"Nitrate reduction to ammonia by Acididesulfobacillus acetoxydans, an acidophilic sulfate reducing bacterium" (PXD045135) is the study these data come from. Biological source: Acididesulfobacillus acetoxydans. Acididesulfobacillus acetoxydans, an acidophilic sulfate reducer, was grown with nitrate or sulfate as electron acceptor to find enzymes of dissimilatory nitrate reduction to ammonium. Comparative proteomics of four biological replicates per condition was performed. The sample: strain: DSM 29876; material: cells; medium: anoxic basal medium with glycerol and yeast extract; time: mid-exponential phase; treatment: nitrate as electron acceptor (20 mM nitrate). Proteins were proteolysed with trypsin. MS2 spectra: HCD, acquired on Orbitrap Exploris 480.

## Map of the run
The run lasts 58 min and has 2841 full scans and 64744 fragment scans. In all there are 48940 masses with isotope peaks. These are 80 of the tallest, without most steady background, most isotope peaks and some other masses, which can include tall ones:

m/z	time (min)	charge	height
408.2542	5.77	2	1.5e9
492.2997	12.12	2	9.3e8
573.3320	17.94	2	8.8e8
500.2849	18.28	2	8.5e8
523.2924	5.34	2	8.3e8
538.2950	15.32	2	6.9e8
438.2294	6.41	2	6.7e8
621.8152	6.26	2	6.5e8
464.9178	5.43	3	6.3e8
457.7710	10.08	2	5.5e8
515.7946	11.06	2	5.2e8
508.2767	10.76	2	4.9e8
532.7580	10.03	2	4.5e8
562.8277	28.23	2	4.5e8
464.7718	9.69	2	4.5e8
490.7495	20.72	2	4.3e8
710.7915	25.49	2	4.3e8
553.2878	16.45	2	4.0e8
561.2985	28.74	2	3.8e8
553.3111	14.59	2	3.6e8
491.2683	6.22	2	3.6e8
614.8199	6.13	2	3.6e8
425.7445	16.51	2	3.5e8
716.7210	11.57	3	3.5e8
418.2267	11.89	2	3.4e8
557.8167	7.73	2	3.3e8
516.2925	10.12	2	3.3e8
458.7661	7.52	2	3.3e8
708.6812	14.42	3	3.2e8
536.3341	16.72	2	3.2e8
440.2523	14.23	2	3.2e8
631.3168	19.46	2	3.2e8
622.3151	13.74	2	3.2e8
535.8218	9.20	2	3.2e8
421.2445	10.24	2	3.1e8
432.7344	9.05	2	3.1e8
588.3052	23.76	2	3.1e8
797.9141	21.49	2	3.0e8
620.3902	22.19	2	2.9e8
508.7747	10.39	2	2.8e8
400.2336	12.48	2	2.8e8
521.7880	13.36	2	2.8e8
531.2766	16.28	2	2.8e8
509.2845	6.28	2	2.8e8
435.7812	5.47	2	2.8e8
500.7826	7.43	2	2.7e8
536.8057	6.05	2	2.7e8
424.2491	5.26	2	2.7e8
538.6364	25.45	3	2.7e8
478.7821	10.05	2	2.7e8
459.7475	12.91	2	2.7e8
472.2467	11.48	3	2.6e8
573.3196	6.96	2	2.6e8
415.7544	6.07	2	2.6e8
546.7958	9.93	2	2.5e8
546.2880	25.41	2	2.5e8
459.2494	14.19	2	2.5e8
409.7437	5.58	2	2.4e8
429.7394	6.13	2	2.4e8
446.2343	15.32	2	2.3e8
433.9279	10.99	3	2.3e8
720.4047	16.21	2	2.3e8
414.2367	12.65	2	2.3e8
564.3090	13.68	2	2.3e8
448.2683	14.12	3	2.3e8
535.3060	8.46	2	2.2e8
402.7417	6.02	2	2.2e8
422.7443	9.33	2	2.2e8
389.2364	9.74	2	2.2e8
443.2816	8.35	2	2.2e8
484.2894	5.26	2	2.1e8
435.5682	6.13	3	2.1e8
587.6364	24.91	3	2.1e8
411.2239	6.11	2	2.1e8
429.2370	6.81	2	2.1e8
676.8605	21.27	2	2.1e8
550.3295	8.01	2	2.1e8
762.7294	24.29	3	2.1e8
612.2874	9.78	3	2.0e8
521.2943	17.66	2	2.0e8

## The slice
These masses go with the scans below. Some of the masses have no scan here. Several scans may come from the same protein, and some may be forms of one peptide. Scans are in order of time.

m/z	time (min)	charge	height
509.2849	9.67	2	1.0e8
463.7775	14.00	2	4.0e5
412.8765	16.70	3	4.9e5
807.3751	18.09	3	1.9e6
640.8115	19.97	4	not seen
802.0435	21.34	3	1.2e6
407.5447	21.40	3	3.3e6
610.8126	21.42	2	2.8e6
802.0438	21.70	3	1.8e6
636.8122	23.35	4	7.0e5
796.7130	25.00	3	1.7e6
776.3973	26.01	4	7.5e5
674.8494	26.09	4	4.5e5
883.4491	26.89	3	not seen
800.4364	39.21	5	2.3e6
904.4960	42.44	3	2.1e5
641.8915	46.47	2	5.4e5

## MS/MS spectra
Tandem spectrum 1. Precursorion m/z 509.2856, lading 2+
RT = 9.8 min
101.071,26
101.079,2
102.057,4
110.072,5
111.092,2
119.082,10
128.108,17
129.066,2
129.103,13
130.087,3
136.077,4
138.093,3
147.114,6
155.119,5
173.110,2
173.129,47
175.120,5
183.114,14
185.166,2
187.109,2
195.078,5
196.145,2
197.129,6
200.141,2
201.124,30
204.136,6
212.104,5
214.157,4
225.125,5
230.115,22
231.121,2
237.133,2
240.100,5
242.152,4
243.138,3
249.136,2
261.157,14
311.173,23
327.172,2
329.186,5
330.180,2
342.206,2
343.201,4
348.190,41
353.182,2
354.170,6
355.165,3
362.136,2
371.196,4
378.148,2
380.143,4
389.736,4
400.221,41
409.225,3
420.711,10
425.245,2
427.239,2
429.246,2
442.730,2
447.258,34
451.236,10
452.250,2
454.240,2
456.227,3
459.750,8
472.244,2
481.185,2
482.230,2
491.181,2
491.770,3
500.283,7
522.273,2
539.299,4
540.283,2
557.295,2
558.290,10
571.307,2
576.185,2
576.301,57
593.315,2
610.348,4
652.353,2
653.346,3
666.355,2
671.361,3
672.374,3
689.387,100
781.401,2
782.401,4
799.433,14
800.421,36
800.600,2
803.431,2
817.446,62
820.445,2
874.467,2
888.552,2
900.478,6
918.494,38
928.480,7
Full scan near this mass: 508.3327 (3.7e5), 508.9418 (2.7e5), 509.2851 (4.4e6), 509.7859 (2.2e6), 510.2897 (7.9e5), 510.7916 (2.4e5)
Match: VTQLEVSGGK
Assignment confidence: 0.99
Peak assignments: imm. Q = 101.071 | imm. E = 102.057 | y1-H2O = 129.103 | y1-NH3 = 130.087 | y1 = 147.114 | a2 = 173.129 | b2-H2O = 183.114 | y2-NH3 = 187.109 | b2 = 201.124 | y2 = 204.136 | internal TQ-H2O = 212.104 | internal QL-CO = 214.157 | internal TQ = 230.115 | internal QL = 242.152 | y3 = 261.157 | b3-H2O = 311.173 | b3 = 329.186 | y4-H2O = 330.180 | internal LEV = 342.206 | internal TQL = 343.201 | y4 = 348.190 | internal QLE-H2O = 353.182 | internal QLE = 371.196 | y8-H2O++ = 400.221 | y8++ = 409.225 | b4-NH3 = 425.245 | y5-H2O = 429.246 | y5 = 447.258 | y9-NH3++ = 451.236 | y9++ = 459.750 | internal TQLE = 472.244 | p-H2O++ = 500.283 | y6-H2O = 558.290 | b5 = 571.307 | y6 = 576.301 | y7 = 689.387 | y8-H2O = 799.433 | y8-NH3 = 800.421 | y8 = 817.446 | y9-H2O = 900.478 | y9 = 918.494

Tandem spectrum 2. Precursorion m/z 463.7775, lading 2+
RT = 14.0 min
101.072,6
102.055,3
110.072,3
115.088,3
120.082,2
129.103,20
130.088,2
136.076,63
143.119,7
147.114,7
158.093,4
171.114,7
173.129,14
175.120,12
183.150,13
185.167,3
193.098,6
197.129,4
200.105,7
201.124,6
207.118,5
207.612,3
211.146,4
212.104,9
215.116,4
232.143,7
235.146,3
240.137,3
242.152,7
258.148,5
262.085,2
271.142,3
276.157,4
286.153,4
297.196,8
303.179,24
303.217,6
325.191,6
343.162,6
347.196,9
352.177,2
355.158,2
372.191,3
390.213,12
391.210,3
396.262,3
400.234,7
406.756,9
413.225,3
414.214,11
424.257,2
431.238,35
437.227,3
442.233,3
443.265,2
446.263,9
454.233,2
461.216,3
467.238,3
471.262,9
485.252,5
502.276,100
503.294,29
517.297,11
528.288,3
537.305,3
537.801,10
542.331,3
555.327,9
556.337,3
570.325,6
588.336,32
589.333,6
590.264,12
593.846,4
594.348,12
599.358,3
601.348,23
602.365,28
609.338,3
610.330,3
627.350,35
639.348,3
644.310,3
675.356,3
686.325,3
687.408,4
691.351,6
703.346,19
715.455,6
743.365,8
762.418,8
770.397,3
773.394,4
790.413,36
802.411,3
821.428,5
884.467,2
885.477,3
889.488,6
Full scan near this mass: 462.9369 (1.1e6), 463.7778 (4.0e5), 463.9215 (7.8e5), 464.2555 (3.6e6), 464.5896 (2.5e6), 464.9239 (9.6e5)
Match: GGPIVIGSAR
Assignment confidence: 0.90
Peak assignments: y1-NH3 = 158.093 | y1 = 175.120 | b3 = 212.104 | a4 = 297.196 | b4 = 325.191 | y4 = 390.213 | a5 = 396.262 | y8++ = 406.756 | b5 = 424.257 | y5 = 503.294 | y6 = 602.365 | y7 = 715.455
Looks chimeric with: KNEVVGYVAQAGR (3+), giving y2 = 232.143 | y3 = 303.179 | b3 = 372.191 | y4 = 431.238 | b4 = 471.262 | y5 = 502.276 | b5 = 570.325 | y6 = 601.348 | b6 = 627.350 | b7 = 790.413 | y8 = 821.428 | b8 = 889.488

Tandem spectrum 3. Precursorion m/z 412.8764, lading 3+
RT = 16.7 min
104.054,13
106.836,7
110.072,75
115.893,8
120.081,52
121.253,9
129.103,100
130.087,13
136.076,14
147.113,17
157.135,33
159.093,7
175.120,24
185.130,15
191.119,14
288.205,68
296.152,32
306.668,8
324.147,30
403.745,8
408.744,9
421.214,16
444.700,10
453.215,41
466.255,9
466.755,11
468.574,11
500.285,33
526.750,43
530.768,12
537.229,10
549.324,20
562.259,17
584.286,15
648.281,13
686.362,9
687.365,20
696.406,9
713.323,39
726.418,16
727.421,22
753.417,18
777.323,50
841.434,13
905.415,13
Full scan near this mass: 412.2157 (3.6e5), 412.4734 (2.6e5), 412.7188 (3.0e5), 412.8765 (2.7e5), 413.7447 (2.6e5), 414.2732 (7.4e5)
Match: LAFKEM(+15.99)YYR
Assignment confidence: 0.99
Peak assignments: imm. M = 104.054 | imm. F = 120.081 | imm. Y = 136.076 | a2 = 157.135 | y1 = 175.120 | b2 = 185.130 | y6-CH4SO++ = 421.214 | y6-NH3++ = 444.700 | y6++ = 453.215 | y7++ = 526.750 | y8++ = 562.259 | y4-CH4SO = 584.286 | y4 = 648.281 | y5-CH4SO = 713.323 | y5 = 777.323 | y6 = 905.415

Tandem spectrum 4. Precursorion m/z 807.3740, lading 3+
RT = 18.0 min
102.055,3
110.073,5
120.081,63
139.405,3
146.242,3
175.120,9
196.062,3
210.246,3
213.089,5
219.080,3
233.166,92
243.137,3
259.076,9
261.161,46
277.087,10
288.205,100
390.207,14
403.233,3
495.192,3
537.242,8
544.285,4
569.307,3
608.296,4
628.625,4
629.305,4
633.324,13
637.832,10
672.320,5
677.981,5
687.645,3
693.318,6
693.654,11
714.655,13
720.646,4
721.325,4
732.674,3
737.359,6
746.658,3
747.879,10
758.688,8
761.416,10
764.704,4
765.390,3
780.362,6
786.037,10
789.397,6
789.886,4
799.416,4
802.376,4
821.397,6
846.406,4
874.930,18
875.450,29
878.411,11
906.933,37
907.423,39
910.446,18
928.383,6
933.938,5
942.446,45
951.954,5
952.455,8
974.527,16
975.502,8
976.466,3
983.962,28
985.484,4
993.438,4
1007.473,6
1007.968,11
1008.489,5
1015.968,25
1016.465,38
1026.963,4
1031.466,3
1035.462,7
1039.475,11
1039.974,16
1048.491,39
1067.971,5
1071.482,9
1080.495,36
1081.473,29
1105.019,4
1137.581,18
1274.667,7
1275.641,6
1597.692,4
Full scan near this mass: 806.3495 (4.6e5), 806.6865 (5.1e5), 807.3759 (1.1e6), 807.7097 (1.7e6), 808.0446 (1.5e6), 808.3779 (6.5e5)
Match: FLEM(+15.99)AGNM(+15.99)GYHYVNKTEDIR
Assignment confidence: 0.99
Peak assignments: imm. E = 102.055 | imm. H = 110.073 | imm. F = 120.081 | y1 = 175.120 | internal M(+15.99)A = 219.080 | a2 = 233.166 | internal LE = 243.137 | internal EM(+15.99)-H2O = 259.076 | b2 = 261.161 | internal EM(+15.99) = 277.087 | y2 = 288.205 | b3 = 390.207 | y3 = 403.233 | b4 = 537.242 | y9++ = 569.307 | y10-NH3++ = 629.305 | y5 = 633.324 | y10++ = 637.832 | y12++ = 747.879 | y6 = 761.416 | y13-CH4SO++ = 789.397 | y13++ = 821.397 | y15-CH4SO++ = 874.930 | y7 = 875.450 | y14++ = 878.411 | y15++ = 906.933 | y16-CH4SO++ = 910.446 | y16-NH3++ = 933.938 | y16++ = 942.446 | y8 = 974.527 | y17-CH4SO++ = 983.962 | y17++ = 1015.968 | y17++ iso1 = 1016.465 | y18-CH4SO++ = 1048.491 | y18-H2O++ = 1071.482 | y18++ = 1080.495 | y9 = 1137.581 | y10 = 1274.667

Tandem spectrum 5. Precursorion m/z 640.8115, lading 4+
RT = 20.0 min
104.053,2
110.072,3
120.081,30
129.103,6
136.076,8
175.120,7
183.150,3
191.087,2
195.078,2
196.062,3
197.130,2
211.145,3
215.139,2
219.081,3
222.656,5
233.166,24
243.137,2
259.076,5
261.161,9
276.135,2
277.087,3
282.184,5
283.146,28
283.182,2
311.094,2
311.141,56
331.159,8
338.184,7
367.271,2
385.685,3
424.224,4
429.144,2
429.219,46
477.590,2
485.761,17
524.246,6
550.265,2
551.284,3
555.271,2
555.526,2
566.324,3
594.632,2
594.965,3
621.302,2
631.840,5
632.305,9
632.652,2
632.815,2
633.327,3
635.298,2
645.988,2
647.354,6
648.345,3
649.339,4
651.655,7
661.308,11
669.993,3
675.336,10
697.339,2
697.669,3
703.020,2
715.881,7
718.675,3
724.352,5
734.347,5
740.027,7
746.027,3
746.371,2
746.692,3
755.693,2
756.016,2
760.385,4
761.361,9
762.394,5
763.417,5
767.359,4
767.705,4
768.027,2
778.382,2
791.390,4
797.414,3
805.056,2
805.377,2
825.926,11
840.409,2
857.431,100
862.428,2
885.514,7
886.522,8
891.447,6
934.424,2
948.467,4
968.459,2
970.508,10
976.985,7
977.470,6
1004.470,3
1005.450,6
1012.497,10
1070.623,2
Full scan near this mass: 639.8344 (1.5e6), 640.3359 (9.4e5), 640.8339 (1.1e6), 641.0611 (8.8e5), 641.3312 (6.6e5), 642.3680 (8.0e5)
Relative to scan 4, this peptide measures about 140.12 Da heavier. The peaks in common include that scan's b2 and y1. Shifted by that mass, divided by the ion's charge: scan 4's y13++ to 891.447 (y14++ here), y14++ to 948.467 (y15++ here), y15++ to 976.985 (y16++ here), y16++ to 1012.497 (y17++ here).
Match: FLEM(+15.99)AGNMGYHYVNKTEDIRR
Assignment confidence: 0.99
Peak assignments: imm. M = 104.053 | imm. H = 110.072 | imm. F = 120.081 | imm. Y = 136.076 | y1 = 175.120 | y3++ = 222.656 | a2 = 233.166 | b2 = 261.161 | y11+++ = 477.590 | y14+++ = 594.632 | y14+++ iso1 = 594.965 | y15+++ = 632.652 | y10++ = 647.354 | y16+++ = 651.655 | y17+++ = 675.336 | y11++ = 715.881 | y18+++ = 724.352 | y19+++ = 767.359 | y12++ = 797.414 | y20+++ = 805.056 | y13++ = 825.926 | y14++ = 891.447 | y15++ = 948.467 | y16-NH3++ = 968.459 | y16++ = 976.985 | y17++ = 1012.497
Looks chimeric with: YFIPVHGEYR (2+), giving b2 = 311.141 | y2 = 338.184 | b3 = 424.224 | y4 = 524.246 | y5 = 661.308 | y7 = 857.431

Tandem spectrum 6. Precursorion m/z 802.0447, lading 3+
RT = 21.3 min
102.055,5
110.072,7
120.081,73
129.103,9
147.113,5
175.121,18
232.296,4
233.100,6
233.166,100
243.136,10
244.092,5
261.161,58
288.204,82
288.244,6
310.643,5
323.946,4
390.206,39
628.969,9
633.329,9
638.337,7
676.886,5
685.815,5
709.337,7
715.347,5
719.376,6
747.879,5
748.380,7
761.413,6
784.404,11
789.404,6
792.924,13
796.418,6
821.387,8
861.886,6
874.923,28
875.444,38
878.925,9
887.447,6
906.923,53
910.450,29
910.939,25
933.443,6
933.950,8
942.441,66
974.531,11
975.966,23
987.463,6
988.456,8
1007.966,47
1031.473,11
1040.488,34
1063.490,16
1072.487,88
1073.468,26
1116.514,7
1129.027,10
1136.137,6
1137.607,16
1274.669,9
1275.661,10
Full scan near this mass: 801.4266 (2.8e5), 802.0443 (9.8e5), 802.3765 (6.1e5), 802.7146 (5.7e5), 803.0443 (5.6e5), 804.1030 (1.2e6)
Compared with scan 4, the neutral mass is about 15.99 Da lighter. The peaks in common include that scan's y6, y7, y8, y10, y12++, y13++, y15++ and y16++. Shifted by that mass, divided by the ion's charge: scan 4's y17++ to 1007.966, y18++ to 1072.487.
Match: FLEMAGNM(+15.99)GYHYVNKTEDIR
Assignment confidence: 0.99
Peak assignments: imm. E = 102.055 | imm. H = 110.072 | imm. F = 120.081 | y1 = 175.121 | a2 = 233.166 | internal LE = 243.136 | b2 = 261.161 | y2 = 288.204 | b3 = 390.206 | y5 = 633.329 | y12++ = 747.879 | y12++ iso1 = 748.380 | y6 = 761.413 | y13++ = 821.387 | y15-CH4SO++ = 874.923 | y7 = 875.444 | y15++ = 906.923 | y16-CH4SO++ = 910.450 | y16-H2O++ = 933.443 | y16-H2O++ iso1 = 933.950 | y16++ = 942.441 | y8 = 974.531 | y17-CH4SO++ = 975.966 | y17++ = 1007.966 | y18-CH4SO++ = 1040.488 | y18-H2O++ = 1063.490 | y18++ = 1072.487 | y19++ = 1129.027 | y9 = 1137.607 | y10 = 1274.669 | y10 iso1 = 1275.661

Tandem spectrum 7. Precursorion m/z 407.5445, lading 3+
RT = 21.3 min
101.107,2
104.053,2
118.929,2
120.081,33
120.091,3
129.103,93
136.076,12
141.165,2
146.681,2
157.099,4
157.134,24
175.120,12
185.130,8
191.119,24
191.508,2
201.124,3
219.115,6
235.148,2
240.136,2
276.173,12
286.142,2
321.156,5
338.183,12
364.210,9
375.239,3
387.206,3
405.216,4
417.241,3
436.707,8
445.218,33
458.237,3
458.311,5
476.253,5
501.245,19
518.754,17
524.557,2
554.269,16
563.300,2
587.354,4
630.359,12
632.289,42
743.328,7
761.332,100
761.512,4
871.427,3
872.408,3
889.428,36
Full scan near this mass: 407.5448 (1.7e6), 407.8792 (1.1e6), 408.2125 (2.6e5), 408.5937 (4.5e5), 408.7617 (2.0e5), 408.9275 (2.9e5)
Relative to scan 3, this peptide measures about 16.00 Da lighter. Recurring here: that scan's b2 and y1. Shifted by that mass, divided by the ion's charge: that scan's y4 to 632.289, y5 to 761.332, y6 to 889.428, y6++ to 445.218, y7++ to 518.754.
Match: LAFKEMYYR
Assignment confidence: 0.99
Peak assignments: imm. K = 101.107 | imm. M = 104.053 | imm. F = 120.081 | imm. Y = 136.076 | a2 = 157.134 | y1 = 175.120 | b2 = 185.130 | internal AF-CO = 191.119 | internal AF = 219.115 | internal FK = 276.173 | y2-NH3 = 321.156 | y2 = 338.183 | internal FKE-H2O = 387.206 | internal FKE = 405.216 | y6-NH3++ = 436.707 | y6++ = 445.218 | internal AFKE = 476.253 | y3 = 501.245 | y7++ = 518.754 | y8++ = 554.269 | y4 = 632.289 | y5-H2O = 743.328 | y5 = 761.332 | y6-H2O = 871.427 | y6-NH3 = 872.408 | y6 = 889.428

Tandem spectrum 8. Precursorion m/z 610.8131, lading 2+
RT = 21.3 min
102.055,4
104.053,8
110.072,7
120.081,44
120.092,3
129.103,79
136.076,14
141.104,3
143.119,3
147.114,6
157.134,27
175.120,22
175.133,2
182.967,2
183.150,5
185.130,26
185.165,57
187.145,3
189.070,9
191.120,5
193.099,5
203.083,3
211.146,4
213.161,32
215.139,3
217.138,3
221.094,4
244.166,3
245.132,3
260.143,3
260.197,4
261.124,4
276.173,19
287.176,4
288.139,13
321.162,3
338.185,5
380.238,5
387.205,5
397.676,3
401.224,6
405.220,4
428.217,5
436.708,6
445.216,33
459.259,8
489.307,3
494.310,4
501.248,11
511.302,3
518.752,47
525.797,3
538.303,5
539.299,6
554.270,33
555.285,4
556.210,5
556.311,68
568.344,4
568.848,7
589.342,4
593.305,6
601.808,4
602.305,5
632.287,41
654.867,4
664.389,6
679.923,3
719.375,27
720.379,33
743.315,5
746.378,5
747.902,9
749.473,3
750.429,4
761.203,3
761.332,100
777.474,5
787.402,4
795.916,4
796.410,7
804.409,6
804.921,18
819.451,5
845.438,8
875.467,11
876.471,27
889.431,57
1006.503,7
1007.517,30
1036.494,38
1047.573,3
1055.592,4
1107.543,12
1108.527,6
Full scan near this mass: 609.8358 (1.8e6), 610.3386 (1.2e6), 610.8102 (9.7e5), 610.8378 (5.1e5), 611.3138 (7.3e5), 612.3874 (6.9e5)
The same neutral mass as scan 7, at another charge and at about the same time. Recurring here: that scan's y2, y3, y4, y5, y6, y6++, y7++ and y8++.
Match: LAFKEMYYR
Assignment confidence: 0.99
Peak assignments: imm. E = 102.055 | imm. M = 104.053 | imm. F = 120.081 | imm. Y = 136.076 | a2 = 157.134 | y1 = 175.120 | b2 = 185.130 | internal FK = 276.173 | y2-NH3 = 321.162 | y2 = 338.185 | y6-NH3++ = 436.708 | y6++ = 445.216 | y3 = 501.248 | y7++ = 518.752 | y8++ = 554.270 | b5 = 589.342 | p-H2O++ = 601.808 | p-NH3++ = 602.305 | y4 = 632.287 | b6 = 720.379 | y5-H2O = 743.315 | y5 = 761.332 | y6 = 889.431 | y7 = 1036.494 | y8 = 1107.543
Looks chimeric with: VIMGVYPPSAGK (2+), giving y1 = 147.114 | b2 = 213.161 | b4 = 401.224 | y5 = 459.259 | y6 = 556.311 | y7 = 719.375 | y9 = 875.467 | y10 = 1006.503

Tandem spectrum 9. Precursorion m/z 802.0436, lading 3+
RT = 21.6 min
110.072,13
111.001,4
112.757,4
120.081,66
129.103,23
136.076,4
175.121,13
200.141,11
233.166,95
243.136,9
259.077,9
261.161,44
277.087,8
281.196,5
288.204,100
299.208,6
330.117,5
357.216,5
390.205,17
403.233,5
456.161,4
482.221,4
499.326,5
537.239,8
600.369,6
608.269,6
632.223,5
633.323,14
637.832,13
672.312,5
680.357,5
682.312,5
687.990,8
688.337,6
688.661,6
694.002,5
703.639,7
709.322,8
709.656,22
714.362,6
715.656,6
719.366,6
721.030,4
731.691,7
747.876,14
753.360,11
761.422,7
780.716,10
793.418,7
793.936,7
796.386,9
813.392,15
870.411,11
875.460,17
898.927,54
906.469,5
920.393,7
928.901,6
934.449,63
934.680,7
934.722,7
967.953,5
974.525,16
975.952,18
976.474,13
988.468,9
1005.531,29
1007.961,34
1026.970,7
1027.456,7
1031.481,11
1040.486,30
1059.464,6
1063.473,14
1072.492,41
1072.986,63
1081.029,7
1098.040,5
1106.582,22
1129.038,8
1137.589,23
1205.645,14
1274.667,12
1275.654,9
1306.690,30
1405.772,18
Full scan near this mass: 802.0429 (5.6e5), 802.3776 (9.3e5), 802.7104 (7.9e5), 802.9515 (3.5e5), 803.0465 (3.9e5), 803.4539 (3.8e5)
Same precursor as scan 6 and at about the same time. A modification may sit on another residue here, which would move the fragments between the two sites. Recurring here: scan 6's y7, y8, y9, y10, y12++, y17++, y18++ and y19++.
Match: FLEM(+15.99)AGNMGYHYVNKTEDIR
Assignment confidence: 0.99
Peak assignments: imm. H = 110.072 | imm. F = 120.081 | imm. Y = 136.076 | y1 = 175.121 | a2 = 233.166 | internal LE = 243.136 | internal EM(+15.99)-H2O = 259.077 | b2 = 261.161 | internal EM(+15.99) = 277.087 | y2 = 288.204 | b3 = 390.205 | y3 = 403.233 | b4 = 537.239 | b5 = 608.269 | y5 = 633.323 | y10++ = 637.832 | y17+++ = 672.312 | y11++ = 719.366 | y12++ = 747.876 | y6 = 761.422 | p-CH4SO+++ = 780.716 | y13++ = 813.392 | y14++ = 870.411 | y7 = 875.460 | y15++ = 898.927 | y16++ = 934.449 | y8 = 974.525 | y17++ = 1007.961 | y18-CH4SO++ = 1040.486 | y18-H2O++ = 1063.473 | y18++ = 1072.492 | y18++ iso1 = 1072.986 | y19++ = 1129.038 | y9 = 1137.589 | y10 = 1274.667
Looks chimeric with: AKVTVTPEVELGAYK (2+), giving b2 = 200.141 | b3 = 299.208 | b5 = 499.326 | y9 = 1005.531 | y10 = 1106.582 | y11 = 1205.645 | y12 = 1306.690 | y13 = 1405.772

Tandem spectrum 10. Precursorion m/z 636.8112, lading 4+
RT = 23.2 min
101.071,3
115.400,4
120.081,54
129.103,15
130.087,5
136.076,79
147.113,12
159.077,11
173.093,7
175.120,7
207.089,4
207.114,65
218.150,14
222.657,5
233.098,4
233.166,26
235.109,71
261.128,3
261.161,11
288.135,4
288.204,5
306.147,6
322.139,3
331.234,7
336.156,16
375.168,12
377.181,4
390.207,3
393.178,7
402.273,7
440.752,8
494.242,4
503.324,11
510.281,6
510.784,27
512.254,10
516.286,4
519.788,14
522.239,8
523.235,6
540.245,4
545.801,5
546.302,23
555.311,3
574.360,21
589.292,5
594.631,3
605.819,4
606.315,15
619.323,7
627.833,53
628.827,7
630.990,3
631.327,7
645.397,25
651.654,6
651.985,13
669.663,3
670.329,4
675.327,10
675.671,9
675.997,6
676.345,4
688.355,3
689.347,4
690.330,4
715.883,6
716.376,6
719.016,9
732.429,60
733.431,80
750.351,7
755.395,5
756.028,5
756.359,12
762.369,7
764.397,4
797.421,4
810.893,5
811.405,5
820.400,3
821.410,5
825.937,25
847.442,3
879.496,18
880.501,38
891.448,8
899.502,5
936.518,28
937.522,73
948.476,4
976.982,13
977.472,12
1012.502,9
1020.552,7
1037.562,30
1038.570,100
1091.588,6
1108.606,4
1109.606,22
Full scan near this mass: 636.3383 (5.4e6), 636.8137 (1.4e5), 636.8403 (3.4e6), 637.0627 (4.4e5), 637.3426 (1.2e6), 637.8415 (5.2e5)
Relative to scan 5, the neutral mass is about 16.00 Da lighter. The peaks in common include that scan's y13++, y14++, y14+++, y15++, y16++, y16+++, y17++ and y17+++. Moved by the same mass, divided by the ion's charge: that scan's y18+++ to 719.016.
Match: FLEMAGNMGYHYVNKTEDIRR
Assignment confidence: 0.99
Peak assignments: imm. F = 120.081 | imm. Y = 136.076 | y1 = 175.120 | y3++ = 222.657 | a2 = 233.166 | b2 = 261.161 | b3 = 390.207 | y8++ = 516.286 | y14+++ = 594.631 | y16+++ = 651.654 | y16+++ iso1 = 651.985 | y17+++ = 675.327 | y11++ = 715.883 | y18+++ = 719.016 | y12++ = 797.421 | y13++ = 825.937 | y14++ = 891.448 | y7-H2O = 899.502 | y15++ = 948.476 | y16++ = 976.982 | y17++ = 1012.502
Looks chimeric with: YATGFSAATALAK (2+), giving y1 = 147.113 | y2 = 218.150 | b2 = 235.109 | y3 = 331.234 | b3 = 336.156 | b4 = 393.178 | y4 = 402.273 | y5 = 503.324 | b5 = 540.245 | y6 = 574.360 | y7 = 645.397 | y8 = 732.429 | y9 = 879.496 | y10 = 936.518 | y12 = 1108.606

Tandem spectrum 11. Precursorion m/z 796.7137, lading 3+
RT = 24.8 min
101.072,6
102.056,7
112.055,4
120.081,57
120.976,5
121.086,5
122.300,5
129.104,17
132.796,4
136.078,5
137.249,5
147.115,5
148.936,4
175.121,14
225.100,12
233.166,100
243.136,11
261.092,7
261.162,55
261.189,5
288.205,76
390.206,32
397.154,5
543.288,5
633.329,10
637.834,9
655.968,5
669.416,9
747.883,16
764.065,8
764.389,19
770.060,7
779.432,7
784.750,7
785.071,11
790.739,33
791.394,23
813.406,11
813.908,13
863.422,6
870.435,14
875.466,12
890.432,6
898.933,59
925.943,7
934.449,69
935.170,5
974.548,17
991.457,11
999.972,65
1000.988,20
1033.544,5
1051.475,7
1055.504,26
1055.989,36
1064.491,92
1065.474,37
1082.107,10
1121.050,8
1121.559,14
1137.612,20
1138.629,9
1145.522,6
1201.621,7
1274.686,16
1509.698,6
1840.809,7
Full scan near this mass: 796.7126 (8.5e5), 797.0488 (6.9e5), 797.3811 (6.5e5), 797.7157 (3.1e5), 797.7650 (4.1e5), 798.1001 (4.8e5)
Relative to scan 9, this peptide measures about 15.99 Da lighter. Shared peaks include scan 9's y5, y7, y9, y10++, y12++, y13++, y15++ and y16++. Shifted by that mass, divided by the ion's charge: scan 9's y17++ to 999.972, y18++ to 1064.491, y19++ to 1121.050.
Match: FLEMAGNMGYHYVNKTEDIR
Assignment confidence: 0.99
Peak assignments: imm. E = 102.056 | imm. F = 120.081 | imm. F iso1 = 121.086 | imm. Y = 136.078 | y1 = 175.121 | a2 = 233.166 | internal LE = 243.136 | internal EM = 261.092 | b2 = 261.162 | y2 = 288.205 | b3 = 390.206 | y5 = 633.329 | y10++ = 637.834 | y12++ = 747.883 | y13++ = 813.406 | y13++ iso1 = 813.908 | y7 = 875.466 | y15++ = 898.933 | y16-NH3++ = 925.943 | y16++ = 934.449 | y8 = 974.548 | y17-NH3++ = 991.457 | y17++ = 999.972 | y18-NH3++ = 1055.989 | y18++ = 1064.491 | y19++ = 1121.050 | y19++ iso1 = 1121.559 | y9 = 1137.612

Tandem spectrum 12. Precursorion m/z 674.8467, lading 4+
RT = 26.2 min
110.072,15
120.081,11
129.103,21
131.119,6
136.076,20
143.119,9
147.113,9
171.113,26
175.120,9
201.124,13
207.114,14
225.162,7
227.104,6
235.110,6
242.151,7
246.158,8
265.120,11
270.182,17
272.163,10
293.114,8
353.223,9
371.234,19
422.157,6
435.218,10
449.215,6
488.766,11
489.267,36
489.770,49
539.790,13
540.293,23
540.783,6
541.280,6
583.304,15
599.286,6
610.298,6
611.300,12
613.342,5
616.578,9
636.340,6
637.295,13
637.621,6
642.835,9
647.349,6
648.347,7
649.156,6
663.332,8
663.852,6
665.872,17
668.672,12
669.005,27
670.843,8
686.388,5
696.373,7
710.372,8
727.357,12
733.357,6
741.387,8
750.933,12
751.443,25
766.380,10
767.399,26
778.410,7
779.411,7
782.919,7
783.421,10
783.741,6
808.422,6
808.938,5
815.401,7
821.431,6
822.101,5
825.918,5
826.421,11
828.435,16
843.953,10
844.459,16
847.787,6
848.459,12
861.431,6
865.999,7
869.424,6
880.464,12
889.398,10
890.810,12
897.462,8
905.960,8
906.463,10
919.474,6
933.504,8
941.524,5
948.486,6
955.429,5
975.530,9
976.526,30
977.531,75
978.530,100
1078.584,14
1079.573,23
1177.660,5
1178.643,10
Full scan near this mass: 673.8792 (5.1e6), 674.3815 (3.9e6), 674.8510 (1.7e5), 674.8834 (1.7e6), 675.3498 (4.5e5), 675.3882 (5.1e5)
Match: SFLHSTSHLASEKTQTLSQYFRK
Assignment confidence: 0.90
Peak assignments: imm. H = 110.072 | imm. F = 120.081 | y1-H2O = 129.103 | imm. Y = 136.076 | y1 = 147.113 | a2 = 207.114 | b2 = 235.110 | b8++ = 449.215 | b10++ = 541.280 | y4 = 613.342 | y10++ = 636.340 | y20+++ = 783.741 | y13++ = 808.422 | y21+++ = 821.431 | y6 = 828.435 | y14++ = 843.953 | y14++ iso1 = 844.459 | b16-H2O++ = 869.424 | y7 = 941.524

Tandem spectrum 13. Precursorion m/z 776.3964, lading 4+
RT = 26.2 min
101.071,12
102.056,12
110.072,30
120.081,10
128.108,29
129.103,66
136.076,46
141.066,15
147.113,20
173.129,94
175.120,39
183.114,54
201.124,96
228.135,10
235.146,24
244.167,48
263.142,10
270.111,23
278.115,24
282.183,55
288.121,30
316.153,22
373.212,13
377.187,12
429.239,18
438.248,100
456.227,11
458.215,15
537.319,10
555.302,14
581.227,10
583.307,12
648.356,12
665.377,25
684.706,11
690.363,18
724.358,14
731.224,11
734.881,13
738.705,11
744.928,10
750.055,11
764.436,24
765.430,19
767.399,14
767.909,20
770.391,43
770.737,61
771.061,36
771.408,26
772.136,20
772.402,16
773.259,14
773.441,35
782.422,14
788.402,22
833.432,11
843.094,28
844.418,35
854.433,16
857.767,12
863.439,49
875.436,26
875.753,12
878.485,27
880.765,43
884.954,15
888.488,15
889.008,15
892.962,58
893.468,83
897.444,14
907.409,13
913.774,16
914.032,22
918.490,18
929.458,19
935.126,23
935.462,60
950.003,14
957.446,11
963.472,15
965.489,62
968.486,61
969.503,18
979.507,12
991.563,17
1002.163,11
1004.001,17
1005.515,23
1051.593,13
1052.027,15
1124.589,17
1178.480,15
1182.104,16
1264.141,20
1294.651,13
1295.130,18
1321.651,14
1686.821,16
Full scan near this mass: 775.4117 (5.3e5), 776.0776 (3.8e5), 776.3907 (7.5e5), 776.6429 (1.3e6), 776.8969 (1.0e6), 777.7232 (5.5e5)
Match: VTVYNYDGGSHDFVSKDLNLNVQVPGHK
Assignment confidence: 0.90
Peak assignments: imm. Q = 101.071 | imm. H = 110.072 | imm. F = 120.081 | y1-H2O = 129.103 | imm. Y = 136.076 | y1 = 147.113 | a2 = 173.129 | b2-H2O = 183.114 | b2 = 201.124 | b3-H2O = 282.183 | y4 = 438.248 | y5 = 537.319 | y6-NH3 = 648.356 | y6 = 665.377 | y21+++ = 750.055 | y7 = 764.436 | p-NH3++++ = 772.136 | y22+++ = 788.402 | y8 = 878.485 | y24+++ = 880.765 | y16-H2O++ = 889.008 | y25+++ = 935.126 | y25+++ iso1 = 935.462 | y9 = 991.563 | y21++ = 1124.589 | y22++ = 1182.104

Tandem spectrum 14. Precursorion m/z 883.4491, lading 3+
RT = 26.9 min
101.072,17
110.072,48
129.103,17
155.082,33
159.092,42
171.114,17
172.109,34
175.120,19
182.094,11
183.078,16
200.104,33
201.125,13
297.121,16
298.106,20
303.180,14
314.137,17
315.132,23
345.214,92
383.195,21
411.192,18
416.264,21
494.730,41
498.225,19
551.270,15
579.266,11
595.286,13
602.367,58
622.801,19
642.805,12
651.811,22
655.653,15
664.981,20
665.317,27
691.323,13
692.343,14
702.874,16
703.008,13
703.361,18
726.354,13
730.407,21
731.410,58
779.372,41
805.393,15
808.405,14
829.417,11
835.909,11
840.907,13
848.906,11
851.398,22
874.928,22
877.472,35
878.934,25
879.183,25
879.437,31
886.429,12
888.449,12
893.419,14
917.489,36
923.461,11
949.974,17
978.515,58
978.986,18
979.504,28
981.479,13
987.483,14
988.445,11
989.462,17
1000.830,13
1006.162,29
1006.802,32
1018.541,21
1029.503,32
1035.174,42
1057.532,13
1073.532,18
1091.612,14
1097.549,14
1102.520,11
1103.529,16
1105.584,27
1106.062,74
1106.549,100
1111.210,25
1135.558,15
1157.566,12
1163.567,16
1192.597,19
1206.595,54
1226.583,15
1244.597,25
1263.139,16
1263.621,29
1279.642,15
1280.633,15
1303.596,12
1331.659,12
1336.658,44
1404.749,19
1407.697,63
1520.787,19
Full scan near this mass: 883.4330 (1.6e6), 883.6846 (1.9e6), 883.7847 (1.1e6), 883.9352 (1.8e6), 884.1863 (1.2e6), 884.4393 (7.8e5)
Match: LGSDGKLHDSFSPTDLTFTQGVPTK
Assignment confidence: 0.90
Peak assignments: imm. Q = 101.072 | imm. H = 110.072 | y1-H2O = 129.103 | b2 = 171.114 | internal PTD = 314.137 | y3 = 345.214 | b12++ = 622.801 | y13++ = 702.874 | y7 = 730.407 | b15++ = 779.372 | b16++ = 835.909 | y8 = 877.472 | b17++ = 886.429 | b9 = 923.461 | y9 = 978.515 | y10 = 1091.612 | b11 = 1157.566 | b23-NH3++ = 1192.597 | b12-H2O = 1226.583 | b12 = 1244.597 | y13 = 1404.749

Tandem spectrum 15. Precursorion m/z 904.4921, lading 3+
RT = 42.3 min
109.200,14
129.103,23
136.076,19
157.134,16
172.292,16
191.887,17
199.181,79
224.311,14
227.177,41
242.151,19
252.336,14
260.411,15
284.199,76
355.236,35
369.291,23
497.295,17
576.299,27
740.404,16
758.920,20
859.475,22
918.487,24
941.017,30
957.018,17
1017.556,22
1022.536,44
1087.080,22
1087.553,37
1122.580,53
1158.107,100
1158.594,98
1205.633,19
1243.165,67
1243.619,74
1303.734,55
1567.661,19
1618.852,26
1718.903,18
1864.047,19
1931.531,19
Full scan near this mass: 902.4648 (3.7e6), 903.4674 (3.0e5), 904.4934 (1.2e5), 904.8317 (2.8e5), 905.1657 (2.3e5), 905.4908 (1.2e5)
Match: ILGIAAEYYVDTVTGKVTQLEVSGGK
Assignment confidence: 0.90
Peak assignments: y1-H2O = 129.103 | imm. Y = 136.076 | a2 = 199.181 | b2 = 227.177 | internal QL = 242.151 | b3 = 284.199 | internal LGIA = 355.236 | y6 = 576.299 | y17++ = 859.475 | y9 = 918.487 | y18++ = 941.017 | y10 = 1017.556 | y19++ = 1022.536 | y20++ = 1087.080 | y21++ = 1122.580 | y22++ = 1158.107 | y23-H2O++ = 1205.633 | y24++ = 1243.165 | y13 = 1303.734 | y16 = 1618.852

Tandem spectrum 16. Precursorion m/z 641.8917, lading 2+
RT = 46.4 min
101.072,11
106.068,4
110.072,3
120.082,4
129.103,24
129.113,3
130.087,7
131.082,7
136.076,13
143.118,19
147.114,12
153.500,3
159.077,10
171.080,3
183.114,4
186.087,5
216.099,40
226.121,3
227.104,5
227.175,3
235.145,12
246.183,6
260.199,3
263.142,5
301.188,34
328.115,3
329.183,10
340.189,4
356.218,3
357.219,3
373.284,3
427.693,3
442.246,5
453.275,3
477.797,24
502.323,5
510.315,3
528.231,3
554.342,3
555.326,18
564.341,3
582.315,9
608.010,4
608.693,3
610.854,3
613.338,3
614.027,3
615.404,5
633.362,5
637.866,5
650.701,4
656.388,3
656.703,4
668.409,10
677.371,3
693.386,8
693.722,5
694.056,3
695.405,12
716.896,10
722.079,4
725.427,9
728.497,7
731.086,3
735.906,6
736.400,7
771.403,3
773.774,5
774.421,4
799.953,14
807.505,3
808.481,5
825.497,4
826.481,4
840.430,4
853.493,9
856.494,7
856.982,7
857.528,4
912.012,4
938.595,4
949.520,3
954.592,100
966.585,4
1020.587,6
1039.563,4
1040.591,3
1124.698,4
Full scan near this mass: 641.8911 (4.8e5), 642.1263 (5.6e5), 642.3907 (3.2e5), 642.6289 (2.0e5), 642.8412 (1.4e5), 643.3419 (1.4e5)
Match: SAGIPELLELLK
Assignment confidence: 0.99
Peak assignments: y1-H2O = 129.103 | y1-NH3 = 130.087 | a2 = 131.082 | y1 = 147.114 | b2 = 159.077 | b3 = 216.099 | y2 = 260.199 | a4 = 301.188 | b4 = 329.183 | internal IPE = 340.189 | internal ELL = 356.218 | y3 = 373.284 | internal IPEL = 453.275 | y8++ = 477.797 | y4 = 502.323 | y10-NH3++ = 554.342 | internal PELLE = 582.315 | y5 = 615.404 | p-NH3++ = 633.362 | internal PELLEL = 695.405 | y6 = 728.497 | y7 = 857.528 | y8 = 954.592 | y10 = 1124.698
Looks chimeric with: RVEGLLGQIKDLDREVQQLQVK (4+), giving y2 = 246.183 | b4 = 442.246 | b5 = 555.326 | b6 = 668.409 | b8 = 853.493

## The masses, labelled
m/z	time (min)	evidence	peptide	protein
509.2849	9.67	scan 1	VTQLEVSGGK	PRC-barrel domain protein (A0A8S0VVP1)
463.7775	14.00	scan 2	GGPIVIGSAR	FAD-dependent pyridine nucleotide-disulfide oxidoreductase (A0A8S0WHM5)
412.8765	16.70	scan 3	LAFKEM(+15.99)YYR	FAD-dependent pyridine nucleotide-disulfide oxidoreductase (A0A8S0WHM5)
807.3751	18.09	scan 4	FLEM(+15.99)AGNM(+15.99)GYHYVNKTEDIR	FAD-dependent pyridine nucleotide-disulfide oxidoreductase (A0A8S0WHM5)
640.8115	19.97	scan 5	FLEM(+15.99)AGNMGYHYVNKTEDIRR	FAD-dependent pyridine nucleotide-disulfide oxidoreductase (A0A8S0WHM5)
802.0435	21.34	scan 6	FLEMAGNM(+15.99)GYHYVNKTEDIR	FAD-dependent pyridine nucleotide-disulfide oxidoreductase (A0A8S0WHM5)
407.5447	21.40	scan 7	LAFKEMYYR	FAD-dependent pyridine nucleotide-disulfide oxidoreductase (A0A8S0WHM5)
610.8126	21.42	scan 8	LAFKEMYYR	FAD-dependent pyridine nucleotide-disulfide oxidoreductase (A0A8S0WHM5)
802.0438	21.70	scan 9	FLEM(+15.99)AGNMGYHYVNKTEDIR	FAD-dependent pyridine nucleotide-disulfide oxidoreductase (A0A8S0WHM5)
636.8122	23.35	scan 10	FLEMAGNMGYHYVNKTEDIRR	FAD-dependent pyridine nucleotide-disulfide oxidoreductase (A0A8S0WHM5)
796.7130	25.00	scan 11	FLEMAGNMGYHYVNKTEDIR	FAD-dependent pyridine nucleotide-disulfide oxidoreductase (A0A8S0WHM5)
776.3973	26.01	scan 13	VTVYNYDGGSHDFVSKDLNLNVQVPGHK	Cupredoxin (A0A8S0W7A7)
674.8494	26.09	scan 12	SFLHSTSHLASEKTQTLSQYFRK	PRC-barrel domain protein (A0A8S0VVP1)
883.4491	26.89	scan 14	LGSDGKLHDSFSPTDLTFTQGVPTK	Cupredoxin (A0A8S0W7A7)
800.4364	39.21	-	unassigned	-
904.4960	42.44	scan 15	ILGIAAEYYVDTVTGKVTQLEVSGGK	PRC-barrel domain protein (A0A8S0VVP1)
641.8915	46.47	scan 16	SAGIPELLELLK	PRC-barrel domain protein (A0A8S0VVP1)

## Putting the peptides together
- Scans 1, 12, 15 and 16: 4 peptides of PRC-barrel domain protein (DEACI_0527, A0A8S0VVP1). These scans cover residues 77-88, 105-130 and 177-199 of its 256 residues.
- Scans 2, 3, 4, 5, 6, 7, 8, 9, 10 and 11: 4 peptides of FAD-dependent pyridine nucleotide-disulfide oxidoreductase (DEACI_0789, A0A8S0WHM5). These scans cover residues 157-166, 232-252 and 396-404 of its 425 residues.
- Scans 13 and 14: 2 peptides of Cupredoxin (DEACI_1112, A0A8S0W7A7). These scans cover residues 62-86 and 215-242 of its 300 residues.